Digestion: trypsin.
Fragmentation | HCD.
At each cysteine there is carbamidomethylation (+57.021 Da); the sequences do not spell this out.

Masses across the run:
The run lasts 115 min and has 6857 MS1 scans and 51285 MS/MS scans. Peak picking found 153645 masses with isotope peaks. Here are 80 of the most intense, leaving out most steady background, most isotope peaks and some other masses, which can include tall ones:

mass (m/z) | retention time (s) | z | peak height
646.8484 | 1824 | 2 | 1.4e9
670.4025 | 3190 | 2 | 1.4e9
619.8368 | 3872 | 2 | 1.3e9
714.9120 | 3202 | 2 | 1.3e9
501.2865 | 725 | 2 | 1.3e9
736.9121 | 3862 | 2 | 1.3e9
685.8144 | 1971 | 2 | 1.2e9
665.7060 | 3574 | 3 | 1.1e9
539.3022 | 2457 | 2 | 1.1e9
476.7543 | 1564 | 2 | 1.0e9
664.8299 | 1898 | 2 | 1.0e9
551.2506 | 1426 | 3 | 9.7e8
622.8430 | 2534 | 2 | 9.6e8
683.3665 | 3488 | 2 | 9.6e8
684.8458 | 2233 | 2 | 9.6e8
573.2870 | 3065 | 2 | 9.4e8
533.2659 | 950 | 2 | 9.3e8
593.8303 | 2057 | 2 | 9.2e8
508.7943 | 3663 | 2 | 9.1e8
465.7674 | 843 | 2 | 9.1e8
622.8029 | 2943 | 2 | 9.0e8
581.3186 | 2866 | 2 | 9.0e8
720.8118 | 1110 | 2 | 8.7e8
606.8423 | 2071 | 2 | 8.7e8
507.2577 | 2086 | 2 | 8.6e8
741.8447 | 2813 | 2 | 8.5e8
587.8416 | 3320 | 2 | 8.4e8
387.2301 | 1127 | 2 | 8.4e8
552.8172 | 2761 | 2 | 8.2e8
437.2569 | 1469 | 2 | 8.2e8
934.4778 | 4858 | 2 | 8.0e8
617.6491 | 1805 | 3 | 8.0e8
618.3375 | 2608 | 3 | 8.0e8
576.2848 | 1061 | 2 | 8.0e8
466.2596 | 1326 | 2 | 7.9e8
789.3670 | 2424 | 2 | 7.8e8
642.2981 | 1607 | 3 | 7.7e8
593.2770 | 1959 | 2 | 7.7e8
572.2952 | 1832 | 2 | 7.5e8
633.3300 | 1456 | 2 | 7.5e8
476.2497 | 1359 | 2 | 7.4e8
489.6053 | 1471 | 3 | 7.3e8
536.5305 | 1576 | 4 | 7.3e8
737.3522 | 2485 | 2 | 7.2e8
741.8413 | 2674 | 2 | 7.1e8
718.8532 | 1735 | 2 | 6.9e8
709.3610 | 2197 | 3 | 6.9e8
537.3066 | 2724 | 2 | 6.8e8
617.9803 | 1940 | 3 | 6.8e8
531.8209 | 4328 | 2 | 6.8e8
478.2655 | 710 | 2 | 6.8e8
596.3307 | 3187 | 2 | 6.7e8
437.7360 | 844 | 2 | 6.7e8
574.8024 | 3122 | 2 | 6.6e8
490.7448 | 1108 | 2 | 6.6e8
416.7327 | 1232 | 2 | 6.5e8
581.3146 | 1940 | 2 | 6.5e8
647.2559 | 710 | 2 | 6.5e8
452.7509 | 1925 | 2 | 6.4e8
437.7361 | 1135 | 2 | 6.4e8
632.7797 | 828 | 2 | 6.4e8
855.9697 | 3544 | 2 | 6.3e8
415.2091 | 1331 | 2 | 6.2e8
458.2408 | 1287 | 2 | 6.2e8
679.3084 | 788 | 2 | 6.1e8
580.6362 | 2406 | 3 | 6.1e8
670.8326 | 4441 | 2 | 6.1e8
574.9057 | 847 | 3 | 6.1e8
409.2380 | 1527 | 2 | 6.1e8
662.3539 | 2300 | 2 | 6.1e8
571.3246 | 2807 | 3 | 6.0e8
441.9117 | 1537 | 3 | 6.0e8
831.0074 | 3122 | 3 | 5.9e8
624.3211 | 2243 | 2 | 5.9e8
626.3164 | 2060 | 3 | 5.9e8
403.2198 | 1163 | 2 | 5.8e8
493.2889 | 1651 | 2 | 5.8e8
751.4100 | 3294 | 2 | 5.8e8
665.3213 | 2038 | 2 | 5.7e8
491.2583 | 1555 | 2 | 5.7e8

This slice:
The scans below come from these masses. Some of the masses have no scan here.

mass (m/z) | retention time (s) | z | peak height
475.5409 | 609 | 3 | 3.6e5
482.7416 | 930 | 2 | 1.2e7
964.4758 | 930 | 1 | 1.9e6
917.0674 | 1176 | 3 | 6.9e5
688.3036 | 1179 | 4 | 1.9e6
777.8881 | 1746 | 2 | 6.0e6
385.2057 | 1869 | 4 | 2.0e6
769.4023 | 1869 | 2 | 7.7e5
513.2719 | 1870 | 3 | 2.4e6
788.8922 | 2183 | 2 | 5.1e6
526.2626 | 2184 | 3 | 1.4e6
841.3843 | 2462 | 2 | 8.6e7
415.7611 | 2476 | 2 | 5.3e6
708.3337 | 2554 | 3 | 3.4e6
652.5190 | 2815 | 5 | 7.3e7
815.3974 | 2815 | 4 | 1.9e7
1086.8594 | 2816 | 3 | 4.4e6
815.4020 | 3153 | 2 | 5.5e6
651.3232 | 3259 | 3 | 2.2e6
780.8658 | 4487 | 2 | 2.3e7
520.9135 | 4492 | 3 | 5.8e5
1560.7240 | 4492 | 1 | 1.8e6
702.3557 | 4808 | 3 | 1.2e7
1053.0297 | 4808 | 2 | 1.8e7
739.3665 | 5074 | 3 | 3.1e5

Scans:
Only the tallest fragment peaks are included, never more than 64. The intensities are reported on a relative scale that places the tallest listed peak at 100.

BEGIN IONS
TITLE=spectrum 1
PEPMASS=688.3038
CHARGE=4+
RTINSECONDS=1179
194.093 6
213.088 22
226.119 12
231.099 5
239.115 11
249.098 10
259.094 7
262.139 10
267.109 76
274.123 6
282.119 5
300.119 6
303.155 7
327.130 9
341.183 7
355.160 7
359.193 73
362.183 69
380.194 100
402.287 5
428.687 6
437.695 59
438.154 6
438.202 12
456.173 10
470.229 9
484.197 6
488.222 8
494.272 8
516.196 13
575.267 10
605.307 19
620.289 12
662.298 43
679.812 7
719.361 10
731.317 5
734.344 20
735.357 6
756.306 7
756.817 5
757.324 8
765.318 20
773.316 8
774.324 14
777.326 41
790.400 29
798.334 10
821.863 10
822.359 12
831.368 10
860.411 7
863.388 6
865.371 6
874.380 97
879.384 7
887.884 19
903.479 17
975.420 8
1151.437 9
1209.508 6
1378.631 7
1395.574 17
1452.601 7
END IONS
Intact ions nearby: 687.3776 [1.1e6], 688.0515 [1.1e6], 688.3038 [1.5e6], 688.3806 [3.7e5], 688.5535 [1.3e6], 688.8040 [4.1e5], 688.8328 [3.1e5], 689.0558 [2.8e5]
Marked peaks: 213.088 = internal PD, 226.119 = internal PQ, 231.099 = internal EE-CO, 239.115 = a2, 249.098 = b2-H2O, 259.094 = internal EE, 262.139 = y2, 267.109 = b2, 282.119 = internal SGH, 300.119 = internal PDS, 303.155 = b5++, 341.183 = y3-H2O, 355.160 = internal PQE, 359.193 = y3, 362.183 = b3-H2O, 380.194 = b3, 428.687 = y8-H2O++, 437.695 = y8++, 470.229 = y4-H2O, 488.222 = y9++, 516.196 = internal PDSSE, 575.267 = y5, 605.307 = b5, 662.298 = y6, 679.812 = y13-H2O++, 734.344 = b6, 765.318 = b14-H2O++, 774.324 = b14++, 777.326 = y7, 821.863 = b15-H2O++, 822.359 = b15-NH3++, 863.388 = b7, 874.380 = y8, 887.884 = b16++, 975.420 = y9
Call: HEIPQEENDSGHSSINTPDSSEPDK selected as M+1 (firm, 99%)

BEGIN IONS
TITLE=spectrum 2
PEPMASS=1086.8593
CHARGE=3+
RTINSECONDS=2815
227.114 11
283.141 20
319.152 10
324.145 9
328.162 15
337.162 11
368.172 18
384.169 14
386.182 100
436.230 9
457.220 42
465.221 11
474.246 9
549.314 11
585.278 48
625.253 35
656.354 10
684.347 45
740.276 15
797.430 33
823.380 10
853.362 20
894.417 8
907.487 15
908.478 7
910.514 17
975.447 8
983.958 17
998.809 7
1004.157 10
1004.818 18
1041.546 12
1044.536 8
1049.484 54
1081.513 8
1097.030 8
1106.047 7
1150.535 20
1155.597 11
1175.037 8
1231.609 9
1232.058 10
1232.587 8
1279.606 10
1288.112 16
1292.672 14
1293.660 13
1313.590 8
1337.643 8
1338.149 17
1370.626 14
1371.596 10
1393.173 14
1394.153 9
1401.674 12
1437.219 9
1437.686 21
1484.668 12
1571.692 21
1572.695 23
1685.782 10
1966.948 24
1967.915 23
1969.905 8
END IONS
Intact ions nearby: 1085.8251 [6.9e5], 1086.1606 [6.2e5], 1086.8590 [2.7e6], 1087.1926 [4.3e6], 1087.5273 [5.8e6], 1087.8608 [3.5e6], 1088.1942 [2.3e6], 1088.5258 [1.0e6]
Marked peaks: 227.114 = y2, 283.141 = internal PGQ, 328.162 = y3, 337.162 = internal HAQ, 368.172 = b3-H2O, 386.182 = b3, 436.230 = internal HAQV, 457.220 = b4, 465.221 = y4, 585.278 = b5, 625.253 = y5, 656.354 = a6, 684.347 = b6, 740.276 = y6, 797.430 = b7, 853.362 = y7, 910.514 = b8, 975.447 = y18-NH3++, 983.958 = y18++, 1004.157 = y27+++, 1041.546 = b9, 1049.484 = y9, 1097.030 = b20-NH3++, 1150.535 = y10, 1155.597 = b10, 1175.037 = y21++, 1279.606 = y23-NH3++, 1288.112 = y23++, 1313.590 = y11, 1337.643 = y24++, 1338.149 = y24++ M+1, 1370.626 = y12, 1393.173 = y25-NH3++, 1401.674 = y25++, 1484.668 = y13, 1571.692 = y14, 1572.695 = y14 M+1
Call: TFHAQVIIMNHPGQISNGYTPVLDCHTAH (firm, 99%)

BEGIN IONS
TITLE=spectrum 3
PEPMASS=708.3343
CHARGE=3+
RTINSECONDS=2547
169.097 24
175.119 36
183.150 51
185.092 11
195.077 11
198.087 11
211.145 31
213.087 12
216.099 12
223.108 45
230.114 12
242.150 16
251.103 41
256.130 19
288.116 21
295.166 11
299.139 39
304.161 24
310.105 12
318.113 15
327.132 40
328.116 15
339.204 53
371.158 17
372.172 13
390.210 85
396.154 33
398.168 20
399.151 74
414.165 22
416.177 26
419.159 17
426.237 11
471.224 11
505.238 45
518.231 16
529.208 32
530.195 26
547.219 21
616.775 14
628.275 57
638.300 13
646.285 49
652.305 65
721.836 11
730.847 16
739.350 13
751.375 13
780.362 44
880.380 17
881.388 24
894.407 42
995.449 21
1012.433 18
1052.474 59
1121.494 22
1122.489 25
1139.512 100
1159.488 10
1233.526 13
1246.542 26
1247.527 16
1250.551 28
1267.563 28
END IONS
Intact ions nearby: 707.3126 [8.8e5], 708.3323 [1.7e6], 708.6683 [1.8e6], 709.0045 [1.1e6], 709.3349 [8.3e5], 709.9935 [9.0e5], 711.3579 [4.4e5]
Marked peaks: 175.119 = y1, 183.150 = internal PL-CO, 198.087 = internal QS-H2O, 211.145 = internal PL, 213.087 = b2-NH3, 216.099 = internal QS, 230.114 = b2, 242.150 = internal LQ, 288.116 = internal TDA, 318.113 = internal DAM, 327.132 = b3-H2O, 328.116 = b3-NH3, 339.204 = internal PLQ, 390.210 = y3, 398.168 = b4-H2O, 399.151 = b4-NH3, 416.177 = b4, 419.159 = internal TDAM, 426.237 = internal PLQS, 505.238 = y4, 518.231 = y9-NH3++, 529.208 = b5-H2O, 530.195 = b5-NH3, 547.219 = b5, 628.275 = b6-H2O, 646.285 = b6, 652.305 = y5, 730.847 = y13-NH3++, 739.350 = y13++, 780.362 = y6, 894.407 = y7, 995.449 = y8, 1052.474 = y9, 1121.494 = y10-H2O, 1122.489 = y10-NH3, 1139.512 = y10, 1250.551 = y11-NH3, 1267.563 = y11
Call: QTDAMVPLQSGTNQFDSQR (firm, 99%)

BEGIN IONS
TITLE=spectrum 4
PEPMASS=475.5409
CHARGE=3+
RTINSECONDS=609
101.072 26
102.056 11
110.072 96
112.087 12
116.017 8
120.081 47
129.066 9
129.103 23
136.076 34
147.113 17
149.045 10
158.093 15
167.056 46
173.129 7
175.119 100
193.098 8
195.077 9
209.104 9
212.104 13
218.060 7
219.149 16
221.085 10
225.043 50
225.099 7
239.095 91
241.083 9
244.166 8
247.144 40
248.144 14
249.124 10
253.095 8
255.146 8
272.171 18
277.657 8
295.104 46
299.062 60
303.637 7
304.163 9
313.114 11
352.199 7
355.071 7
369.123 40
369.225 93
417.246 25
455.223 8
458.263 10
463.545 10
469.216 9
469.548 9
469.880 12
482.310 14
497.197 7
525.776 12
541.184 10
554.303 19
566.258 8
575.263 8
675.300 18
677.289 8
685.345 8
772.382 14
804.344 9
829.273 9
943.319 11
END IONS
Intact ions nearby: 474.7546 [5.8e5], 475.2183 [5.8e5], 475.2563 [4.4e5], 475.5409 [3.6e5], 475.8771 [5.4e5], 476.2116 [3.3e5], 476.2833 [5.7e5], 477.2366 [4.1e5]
Marked peaks: 101.072 = imm Q, 110.072 = imm H, 112.087 = imm R-NH3, 158.093 = y1-NH3, 175.119 = y1, 218.060 = b2, 255.146 = y2-NH3, 272.171 = y2, 352.199 = y3-NH3, 369.225 = y3, 482.310 = y4, 541.184 = b5, 675.300 = y11-H2O++, 829.273 = b7, 943.319 = b8
Call: GCAHDCQNLPPR (good, 90%)
Another precursor seems to contribute: QEQEHSMHIER, charge 3, m/z 475.22; its peaks: 304.163 = y2, 417.246 = y3, 554.303 = y4, 685.345 = y5, 772.382 = y6

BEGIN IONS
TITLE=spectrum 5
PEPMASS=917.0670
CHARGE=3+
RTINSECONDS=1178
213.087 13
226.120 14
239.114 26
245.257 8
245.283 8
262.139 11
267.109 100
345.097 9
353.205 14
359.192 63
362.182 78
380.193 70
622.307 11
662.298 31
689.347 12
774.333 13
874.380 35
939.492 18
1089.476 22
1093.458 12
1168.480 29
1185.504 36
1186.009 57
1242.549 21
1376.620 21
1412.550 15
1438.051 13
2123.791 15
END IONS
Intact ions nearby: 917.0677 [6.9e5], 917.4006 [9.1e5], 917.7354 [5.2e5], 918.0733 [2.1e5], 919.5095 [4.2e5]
Marked peaks: 213.087 = internal PD, 226.120 = internal PQ, 239.114 = a2, 262.139 = y2, 267.109 = b2, 359.192 = y3, 362.182 = b3-H2O, 380.193 = b3, 662.298 = y6, 774.333 = b14++, 874.380 = y8, 1089.476 = y10, 1185.504 = y22++, 1186.009 = y22++ M+1, 1376.620 = y13
Call: HEIPQEENDSGHSSINTPDSSEPDK (good, 90%)

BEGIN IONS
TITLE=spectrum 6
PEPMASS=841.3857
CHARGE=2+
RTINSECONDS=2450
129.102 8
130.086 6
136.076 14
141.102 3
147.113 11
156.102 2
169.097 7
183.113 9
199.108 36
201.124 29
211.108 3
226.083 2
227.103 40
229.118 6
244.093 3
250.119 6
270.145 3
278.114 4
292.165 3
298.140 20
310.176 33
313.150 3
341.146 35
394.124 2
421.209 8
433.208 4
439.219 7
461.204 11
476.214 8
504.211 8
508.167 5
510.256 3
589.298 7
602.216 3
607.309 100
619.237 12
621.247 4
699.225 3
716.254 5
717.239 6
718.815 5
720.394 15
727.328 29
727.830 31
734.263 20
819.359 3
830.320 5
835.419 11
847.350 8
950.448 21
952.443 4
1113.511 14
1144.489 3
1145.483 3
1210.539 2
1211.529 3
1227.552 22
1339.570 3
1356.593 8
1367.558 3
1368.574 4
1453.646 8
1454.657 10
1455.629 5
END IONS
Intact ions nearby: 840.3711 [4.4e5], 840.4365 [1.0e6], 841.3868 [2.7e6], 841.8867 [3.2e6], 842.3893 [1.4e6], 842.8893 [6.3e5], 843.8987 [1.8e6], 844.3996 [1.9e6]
Marked peaks: none
Call: not identified

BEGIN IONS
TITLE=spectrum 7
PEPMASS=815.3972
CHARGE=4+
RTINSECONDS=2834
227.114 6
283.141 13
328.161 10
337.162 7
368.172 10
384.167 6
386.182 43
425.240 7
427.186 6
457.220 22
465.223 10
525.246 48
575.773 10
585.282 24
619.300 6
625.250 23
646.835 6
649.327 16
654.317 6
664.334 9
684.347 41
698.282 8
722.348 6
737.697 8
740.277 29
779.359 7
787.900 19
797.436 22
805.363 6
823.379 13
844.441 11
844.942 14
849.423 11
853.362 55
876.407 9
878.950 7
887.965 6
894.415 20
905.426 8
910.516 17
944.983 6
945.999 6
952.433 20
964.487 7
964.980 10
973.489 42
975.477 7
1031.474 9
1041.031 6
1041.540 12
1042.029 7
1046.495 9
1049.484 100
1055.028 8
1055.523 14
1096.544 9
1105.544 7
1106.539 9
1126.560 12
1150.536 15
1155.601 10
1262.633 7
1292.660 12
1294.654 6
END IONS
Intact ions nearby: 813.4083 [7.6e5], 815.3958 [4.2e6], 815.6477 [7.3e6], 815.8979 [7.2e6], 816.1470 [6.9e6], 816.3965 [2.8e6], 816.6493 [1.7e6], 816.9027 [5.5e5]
Same neutral mass as scan 2, in a different charge state and at about the same time. Recurring here: that scan's y2, y3, y4, y5, y6, y7, y9 and y10.
Marked peaks: 227.114 = y2, 283.141 = internal PGQ, 328.161 = y3, 337.162 = internal HAQ, 368.172 = b3-H2O, 386.182 = b3, 425.240 = internal PVLD, 427.186 = y7++, 457.220 = b4, 465.223 = y4, 525.246 = y9++, 575.773 = y10++, 585.282 = b5, 625.250 = y5, 646.835 = b11++, 649.327 = b18+++, 684.347 = b6, 740.277 = y6, 787.900 = b14++, 797.436 = b7, 844.441 = b15++, 844.942 = b15++ M+1, 853.362 = y7, 878.950 = b16-H2O++, 887.965 = b16++, 910.516 = b8, 944.983 = b17++, 952.433 = y8, 964.487 = b18-H2O++, 964.980 = b18-NH3++, 973.489 = b18++, 1031.474 = y9-H2O, 1049.484 = y9, 1055.028 = b19++, 1055.523 = b19++ M+1, 1096.544 = b20-H2O++, 1105.544 = b20++, 1150.536 = y10, 1155.601 = b10, 1292.660 = b11
Call: TFHAQVIIMNHPGQISNGYTPVLDCHTAH (firm, 99%)

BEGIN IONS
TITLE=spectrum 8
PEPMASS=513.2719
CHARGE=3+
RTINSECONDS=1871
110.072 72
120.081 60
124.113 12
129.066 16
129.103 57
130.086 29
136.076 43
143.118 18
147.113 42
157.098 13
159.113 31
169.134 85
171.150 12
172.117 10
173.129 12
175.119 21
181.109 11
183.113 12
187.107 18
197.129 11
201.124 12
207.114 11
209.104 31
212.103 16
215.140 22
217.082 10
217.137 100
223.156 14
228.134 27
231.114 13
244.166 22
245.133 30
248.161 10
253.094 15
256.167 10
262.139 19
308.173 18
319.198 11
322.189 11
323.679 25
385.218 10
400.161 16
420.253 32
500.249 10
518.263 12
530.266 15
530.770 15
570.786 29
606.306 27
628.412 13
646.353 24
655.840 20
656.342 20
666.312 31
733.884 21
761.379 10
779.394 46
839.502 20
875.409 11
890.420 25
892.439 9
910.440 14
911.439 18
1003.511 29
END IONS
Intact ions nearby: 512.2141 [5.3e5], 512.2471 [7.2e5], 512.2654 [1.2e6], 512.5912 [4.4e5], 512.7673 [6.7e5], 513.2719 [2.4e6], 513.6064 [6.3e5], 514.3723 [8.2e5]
Marked peaks: 110.072 = imm H, 129.066 = b2, 129.103 = y1-H2O, 130.086 = y1-NH3, 147.113 = y1, 228.134 = b3, 256.167 = internal GVV, 262.139 = y2, 308.173 = internal VAH, 322.189 = internal AHI, 323.679 = y5++, 385.218 = internal DLR, 500.249 = internal DLRD, 570.786 = y9++, 606.306 = y10++, 646.353 = y5, 655.840 = y11++, 656.342 = y11++ M+1, 733.884 = y13++, 761.379 = y6, 890.420 = y7, 1003.511 = y8
Call: AGVVAHIEDLRDDK (firm, 99%)
Another precursor seems to contribute: IMISEMATK, charge 2, m/z 512.27; its peaks: 245.133 = b2, 248.161 = y2, 319.198 = y3, 666.312 = y6, 779.394 = y7, 910.440 = y8

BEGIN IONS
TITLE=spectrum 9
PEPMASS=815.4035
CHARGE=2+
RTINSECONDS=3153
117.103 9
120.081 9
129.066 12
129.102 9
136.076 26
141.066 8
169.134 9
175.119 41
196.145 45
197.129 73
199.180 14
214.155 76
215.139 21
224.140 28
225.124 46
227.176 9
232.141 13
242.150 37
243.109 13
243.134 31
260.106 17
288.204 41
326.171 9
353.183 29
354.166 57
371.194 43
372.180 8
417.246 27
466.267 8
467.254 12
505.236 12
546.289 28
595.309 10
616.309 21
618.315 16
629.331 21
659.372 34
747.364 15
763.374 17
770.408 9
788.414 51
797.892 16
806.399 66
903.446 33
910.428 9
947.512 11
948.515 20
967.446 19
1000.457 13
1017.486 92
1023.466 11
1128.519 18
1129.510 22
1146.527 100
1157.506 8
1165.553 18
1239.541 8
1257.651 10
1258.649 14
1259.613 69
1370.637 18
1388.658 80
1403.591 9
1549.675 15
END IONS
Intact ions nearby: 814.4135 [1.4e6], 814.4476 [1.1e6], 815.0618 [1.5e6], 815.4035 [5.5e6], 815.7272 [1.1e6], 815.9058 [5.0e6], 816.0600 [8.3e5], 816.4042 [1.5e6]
Marked peaks: 175.119 = y1, 214.155 = a2, 215.139 = internal LE-CO, 224.140 = b2-H2O, 225.124 = b2-NH3, 242.150 = b2, 243.134 = internal LE, 288.204 = y2, 353.183 = b3-H2O, 354.166 = b3-NH3, 371.194 = b3, 372.180 = internal ELE, 417.246 = y3, 466.267 = b4-H2O, 467.254 = b4-NH3, 546.289 = y4, 595.309 = b5-H2O, 659.372 = y5, 770.408 = y6-H2O, 788.414 = y6, 806.399 = precursor-H2O++, 903.446 = y7, 1000.457 = y8-NH3, 1017.486 = y8, 1128.519 = y9-H2O, 1129.510 = y9-NH3, 1146.527 = y9, 1259.613 = y10, 1370.637 = y11-H2O, 1388.658 = y11
Call: QLELENDELEELR (firm, 99%)

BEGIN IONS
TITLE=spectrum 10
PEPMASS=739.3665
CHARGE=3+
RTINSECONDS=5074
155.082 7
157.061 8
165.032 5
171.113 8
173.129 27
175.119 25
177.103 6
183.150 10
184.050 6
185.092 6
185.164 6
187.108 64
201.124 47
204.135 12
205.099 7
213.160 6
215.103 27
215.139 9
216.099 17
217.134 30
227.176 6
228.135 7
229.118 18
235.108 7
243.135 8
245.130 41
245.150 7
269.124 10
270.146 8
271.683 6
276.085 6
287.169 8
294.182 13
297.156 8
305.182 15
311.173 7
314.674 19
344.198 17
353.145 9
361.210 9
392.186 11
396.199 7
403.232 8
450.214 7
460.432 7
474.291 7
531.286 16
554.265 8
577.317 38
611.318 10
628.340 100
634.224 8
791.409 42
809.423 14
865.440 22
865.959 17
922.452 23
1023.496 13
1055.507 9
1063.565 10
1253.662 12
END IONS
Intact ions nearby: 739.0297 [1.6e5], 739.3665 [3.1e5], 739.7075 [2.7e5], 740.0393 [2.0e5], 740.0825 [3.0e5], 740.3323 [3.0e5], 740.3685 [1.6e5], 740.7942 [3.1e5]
Marked peaks: none
Call: none found

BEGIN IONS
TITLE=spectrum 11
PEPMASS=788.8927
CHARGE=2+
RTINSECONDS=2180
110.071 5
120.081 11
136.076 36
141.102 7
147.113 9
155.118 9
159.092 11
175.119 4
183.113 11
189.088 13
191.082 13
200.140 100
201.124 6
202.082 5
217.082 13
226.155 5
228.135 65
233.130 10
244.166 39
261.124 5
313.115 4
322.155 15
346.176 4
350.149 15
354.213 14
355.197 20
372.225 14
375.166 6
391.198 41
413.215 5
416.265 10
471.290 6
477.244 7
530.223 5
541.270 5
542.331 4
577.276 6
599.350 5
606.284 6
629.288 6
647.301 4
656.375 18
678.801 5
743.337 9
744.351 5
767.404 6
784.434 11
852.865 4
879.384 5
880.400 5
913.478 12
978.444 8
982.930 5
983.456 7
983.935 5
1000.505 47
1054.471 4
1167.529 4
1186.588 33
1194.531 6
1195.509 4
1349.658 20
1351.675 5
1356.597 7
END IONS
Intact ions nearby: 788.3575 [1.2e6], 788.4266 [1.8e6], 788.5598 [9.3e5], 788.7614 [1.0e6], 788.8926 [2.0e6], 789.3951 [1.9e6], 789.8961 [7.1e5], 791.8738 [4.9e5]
Marked peaks: 136.076 = imm Y, 147.113 = y1, 159.092 = imm W, 189.088 = internal SE-CO, 200.140 = a2, 217.082 = internal SE, 226.155 = y2-H2O, 228.135 = b2, 244.166 = y2, 322.155 = internal YW-CO, 350.149 = internal YW, 354.213 = y3-H2O, 355.197 = y3-NH3, 372.225 = y3, 391.198 = b3, 471.290 = y4, 542.331 = y5, 577.276 = b4, 599.350 = y6, 656.375 = y7, 767.404 = y8-NH3, 784.434 = y8, 913.478 = y9, 978.444 = b8, 1000.505 = y10, 1186.588 = y11, 1349.658 = y12
Call: NIYWSEQGGAVQPK (firm, 99%)

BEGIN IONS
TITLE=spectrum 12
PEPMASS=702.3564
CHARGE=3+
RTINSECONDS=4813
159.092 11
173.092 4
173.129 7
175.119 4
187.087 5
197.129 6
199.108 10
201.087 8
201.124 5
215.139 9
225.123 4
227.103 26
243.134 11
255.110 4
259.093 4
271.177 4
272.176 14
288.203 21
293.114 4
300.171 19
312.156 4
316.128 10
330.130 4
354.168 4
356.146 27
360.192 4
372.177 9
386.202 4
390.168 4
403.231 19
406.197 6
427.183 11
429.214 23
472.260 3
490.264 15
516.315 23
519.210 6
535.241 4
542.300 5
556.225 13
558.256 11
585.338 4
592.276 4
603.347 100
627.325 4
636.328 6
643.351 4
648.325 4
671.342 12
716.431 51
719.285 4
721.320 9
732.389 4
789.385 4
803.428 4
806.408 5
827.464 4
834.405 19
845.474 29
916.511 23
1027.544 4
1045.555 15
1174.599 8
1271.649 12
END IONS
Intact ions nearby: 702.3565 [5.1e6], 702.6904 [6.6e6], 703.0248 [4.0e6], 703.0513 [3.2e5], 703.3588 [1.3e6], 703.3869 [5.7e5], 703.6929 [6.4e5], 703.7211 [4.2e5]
Marked peaks: 159.092 = imm W, 173.092 = internal EA-CO, 173.129 = internal IS-CO, 199.108 = internal PE-CO, 201.087 = internal EA, 201.124 = internal IS, 215.139 = internal EL-CO, 225.123 = internal EL-H2O, 227.103 = internal PE, 243.134 = internal EL, 259.093 = internal EE, 271.177 = y2-NH3, 272.176 = a2, 288.203 = y2, 293.114 = internal EY, 300.171 = b2, 316.128 = internal WE, 330.130 = internal EEA, 354.168 = internal ELE-H2O, 356.146 = internal PEE, 372.177 = internal ELE, 386.202 = y3-NH3, 390.168 = internal EYP, 403.231 = y3, 406.197 = internal LEY, 427.183 = internal PEEA, 429.214 = b3, 516.315 = y4, 519.210 = internal EYPE, 535.241 = internal ELEY, 542.300 = b4, 556.225 = internal PEEAE, 558.256 = internal WELE, 585.338 = y5-H2O, 603.347 = y5, 627.325 = y11-H2O++, 636.328 = y11++, 671.342 = b5, 716.431 = y6, 806.408 = a6, 827.464 = y7-H2O, 834.405 = b6, 845.474 = y7, 916.511 = y8, 1027.544 = y9-H2O, 1045.555 = y9, 1174.599 = y10, 1271.649 = y11
Call: IWELEYPEEAEISLDRL (firm, 99%)

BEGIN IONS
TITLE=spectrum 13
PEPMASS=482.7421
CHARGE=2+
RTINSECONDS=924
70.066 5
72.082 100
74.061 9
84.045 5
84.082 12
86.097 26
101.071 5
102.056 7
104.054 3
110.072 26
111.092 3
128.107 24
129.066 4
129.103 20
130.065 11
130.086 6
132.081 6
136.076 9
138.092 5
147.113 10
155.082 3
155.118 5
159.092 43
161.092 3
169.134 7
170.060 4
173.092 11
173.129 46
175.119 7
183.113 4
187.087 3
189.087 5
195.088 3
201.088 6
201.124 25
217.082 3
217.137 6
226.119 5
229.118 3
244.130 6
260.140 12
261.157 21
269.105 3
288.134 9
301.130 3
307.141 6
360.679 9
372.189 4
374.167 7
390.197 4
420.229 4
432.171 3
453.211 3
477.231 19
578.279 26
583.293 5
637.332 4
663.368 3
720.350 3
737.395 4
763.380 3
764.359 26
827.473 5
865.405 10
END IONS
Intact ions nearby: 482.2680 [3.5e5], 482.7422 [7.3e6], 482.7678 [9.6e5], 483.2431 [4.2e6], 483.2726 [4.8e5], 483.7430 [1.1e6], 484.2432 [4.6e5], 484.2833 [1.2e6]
Marked peaks: 72.082 = imm V, 74.061 = imm T, 84.045 = imm E-H2O, 84.082 = imm K-NH3, 102.056 = imm E, 129.103 = y1-H2O, 130.086 = y1-NH3, 147.113 = y1, 159.092 = imm W, 161.092 = internal TS-CO, 173.129 = a2, 183.113 = b2-H2O, 189.087 = internal TS, 201.124 = b2, 217.082 = internal SE, 244.130 = y2-NH3, 260.140 = internal TW-CO, 261.157 = y2, 288.134 = internal TW, 372.189 = y3-H2O, 374.167 = y6-NH3++, 390.197 = y3, 432.171 = internal TSEN, 477.231 = y4, 578.279 = y5, 764.359 = y6, 865.405 = y7
Call: VTWTSENK (firm, 99%)

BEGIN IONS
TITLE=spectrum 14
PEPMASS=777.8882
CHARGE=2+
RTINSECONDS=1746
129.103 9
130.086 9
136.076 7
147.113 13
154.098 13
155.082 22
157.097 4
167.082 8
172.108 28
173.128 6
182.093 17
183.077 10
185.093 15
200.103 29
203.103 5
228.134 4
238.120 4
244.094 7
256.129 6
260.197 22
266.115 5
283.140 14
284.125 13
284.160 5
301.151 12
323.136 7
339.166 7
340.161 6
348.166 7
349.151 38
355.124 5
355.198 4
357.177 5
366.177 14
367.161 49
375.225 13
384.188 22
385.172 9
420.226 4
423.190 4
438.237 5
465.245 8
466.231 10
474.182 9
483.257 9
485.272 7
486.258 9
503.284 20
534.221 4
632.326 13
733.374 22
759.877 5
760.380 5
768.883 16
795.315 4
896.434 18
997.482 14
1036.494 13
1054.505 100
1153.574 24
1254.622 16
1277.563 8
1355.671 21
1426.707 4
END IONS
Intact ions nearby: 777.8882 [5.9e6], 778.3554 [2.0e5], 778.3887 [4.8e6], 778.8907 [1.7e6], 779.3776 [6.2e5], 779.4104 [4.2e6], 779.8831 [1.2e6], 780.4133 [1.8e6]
Marked peaks: 129.103 = y1-H2O, 130.086 = y1-NH3, 136.076 = imm Y, 147.113 = y1, 157.097 = internal VG, 172.108 = a2, 182.093 = b2-H2O, 183.077 = b2-NH3, 185.093 = internal TT-H2O, 200.103 = b2, 203.103 = internal TT, 244.094 = internal QD, 260.197 = y2, 283.140 = b3-H2O, 284.125 = b3-NH3, 301.151 = b3, 357.177 = internal QDL, 375.225 = y3, 384.188 = b4-H2O, 385.172 = b4-NH3, 423.190 = internal GTYT, 474.182 = internal TEQD, 483.257 = b5-H2O, 485.272 = y4-H2O, 486.258 = y4-NH3, 503.284 = y4, 632.326 = y5, 733.374 = y6, 768.883 = precursor-H2O++, 896.434 = y7, 997.482 = y8, 1036.494 = y9-H2O, 1054.505 = y9, 1153.574 = y10, 1254.622 = y11, 1277.563 = b12-H2O, 1355.671 = y12, 1426.707 = y13
Call: QATTVGTYTEQDLK (firm, 99%)

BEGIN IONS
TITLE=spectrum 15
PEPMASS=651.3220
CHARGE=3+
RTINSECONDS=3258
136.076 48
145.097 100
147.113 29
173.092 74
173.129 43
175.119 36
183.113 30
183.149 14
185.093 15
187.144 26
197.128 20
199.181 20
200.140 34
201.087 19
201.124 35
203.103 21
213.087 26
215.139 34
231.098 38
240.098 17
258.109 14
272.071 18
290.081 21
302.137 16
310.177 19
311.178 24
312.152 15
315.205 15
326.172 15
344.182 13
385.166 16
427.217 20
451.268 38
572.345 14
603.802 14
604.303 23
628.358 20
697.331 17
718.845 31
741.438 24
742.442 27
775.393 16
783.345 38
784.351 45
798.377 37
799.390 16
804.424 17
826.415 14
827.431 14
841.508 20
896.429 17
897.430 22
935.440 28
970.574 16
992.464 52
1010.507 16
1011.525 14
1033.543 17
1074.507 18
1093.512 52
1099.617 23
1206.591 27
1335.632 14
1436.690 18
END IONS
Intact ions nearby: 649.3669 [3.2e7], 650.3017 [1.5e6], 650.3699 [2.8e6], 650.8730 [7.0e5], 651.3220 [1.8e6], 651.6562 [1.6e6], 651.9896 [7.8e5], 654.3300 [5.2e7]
Marked peaks: 136.076 = imm Y, 145.097 = a2, 173.092 = b2, 175.119 = y1, 302.137 = b3, 326.172 = internal ETL-H2O, 344.182 = internal ETL, 385.166 = b4-H2O, 451.268 = y3, 603.802 = y10++, 697.331 = y5, 718.845 = y12++, 775.393 = y13++, 798.377 = y6, 935.440 = y7, 992.464 = y8, 1093.512 = y9, 1206.591 = y10, 1335.632 = y11, 1436.690 = y12
Call: TAETLTELTGHTMDIYR (firm, 99%)

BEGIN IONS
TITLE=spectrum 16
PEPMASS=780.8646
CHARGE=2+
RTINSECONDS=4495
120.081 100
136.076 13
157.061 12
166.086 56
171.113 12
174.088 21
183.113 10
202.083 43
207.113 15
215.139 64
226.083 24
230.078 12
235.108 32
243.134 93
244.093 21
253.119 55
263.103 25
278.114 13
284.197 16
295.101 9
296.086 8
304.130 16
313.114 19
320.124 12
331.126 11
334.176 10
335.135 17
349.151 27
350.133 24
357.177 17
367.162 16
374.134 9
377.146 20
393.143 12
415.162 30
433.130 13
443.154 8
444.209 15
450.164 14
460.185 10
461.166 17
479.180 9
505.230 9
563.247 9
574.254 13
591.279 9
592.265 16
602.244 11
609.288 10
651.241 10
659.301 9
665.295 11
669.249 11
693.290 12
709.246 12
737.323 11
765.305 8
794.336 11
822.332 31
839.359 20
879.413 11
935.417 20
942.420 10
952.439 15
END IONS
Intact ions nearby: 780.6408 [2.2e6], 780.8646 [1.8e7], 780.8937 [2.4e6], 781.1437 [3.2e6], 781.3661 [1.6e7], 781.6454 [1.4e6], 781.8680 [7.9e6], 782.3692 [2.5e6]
Marked peaks: 120.081 = imm F, 136.076 = imm Y, 166.086 = y1, 171.113 = internal GI, 174.088 = internal NS-CO, 202.083 = internal NS, 215.139 = a2, 226.083 = internal EN-H2O, 230.078 = internal DN, 235.108 = y2-H2O, 243.134 = b2, 244.093 = internal EN, 253.119 = y2, 263.103 = internal FD, 278.114 = internal NY, 284.197 = internal GII, 313.114 = internal ENS-H2O, 331.126 = internal ENS, 334.176 = internal YGI, 335.135 = internal NYG, 349.151 = y3-H2O, 350.133 = y3-NH3, 357.177 = internal IEN, 367.162 = y3, 377.146 = internal FDN, 393.143 = internal DNY, 444.209 = internal IENS, 450.164 = internal DNYG, 479.180 = y4-NH3, 505.230 = b4, 591.279 = y5-H2O, 592.265 = y5-NH3, 602.244 = b5-NH3, 609.288 = y5, 765.305 = b6-NH3, 822.332 = b7-NH3, 839.359 = b7, 935.417 = b8-NH3, 952.439 = b8
Call: IEFDNYGIIENSF (firm, 99%)

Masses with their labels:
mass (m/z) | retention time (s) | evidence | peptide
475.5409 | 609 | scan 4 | GCAHDCQNLPPR
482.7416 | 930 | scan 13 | VTWTSENK
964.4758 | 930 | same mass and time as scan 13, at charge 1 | VTWTSENK
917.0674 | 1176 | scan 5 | HEIPQEENDSGHSSINTPDSSEPDK
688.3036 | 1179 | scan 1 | HEIPQEENDSGHSSINTPDSSEPDK selected as M+1
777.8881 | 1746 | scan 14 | QATTVGTYTEQDLK
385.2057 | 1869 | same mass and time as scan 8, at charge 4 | AGVVAHIEDLRDDK
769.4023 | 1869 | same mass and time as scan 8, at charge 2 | AGVVAHIEDLRDDK
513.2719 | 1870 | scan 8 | AGVVAHIEDLRDDK
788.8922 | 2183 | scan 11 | NIYWSEQGGAVQPK
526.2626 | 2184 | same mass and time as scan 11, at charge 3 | NIYWSEQGGAVQPK
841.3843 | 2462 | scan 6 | unassigned
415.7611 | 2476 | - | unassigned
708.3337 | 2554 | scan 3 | QTDAMVPLQSGTNQFDSQR
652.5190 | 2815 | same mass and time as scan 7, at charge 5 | TFHAQVIIMNHPGQISNGYTPVLDCHTAH
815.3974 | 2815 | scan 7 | TFHAQVIIMNHPGQISNGYTPVLDCHTAH
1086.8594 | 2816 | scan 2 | TFHAQVIIMNHPGQISNGYTPVLDCHTAH
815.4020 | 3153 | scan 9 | QLELENDELEELR
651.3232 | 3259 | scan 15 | TAETLTELTGHTMDIYR
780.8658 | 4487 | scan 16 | IEFDNYGIIENSF
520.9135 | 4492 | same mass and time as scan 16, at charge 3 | IEFDNYGIIENSF
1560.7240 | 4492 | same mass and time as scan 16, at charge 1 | IEFDNYGIIENSF
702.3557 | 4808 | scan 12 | IWELEYPEEAEISLDRL
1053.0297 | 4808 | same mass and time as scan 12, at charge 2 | IWELEYPEEAEISLDRL
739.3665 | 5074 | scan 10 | unassigned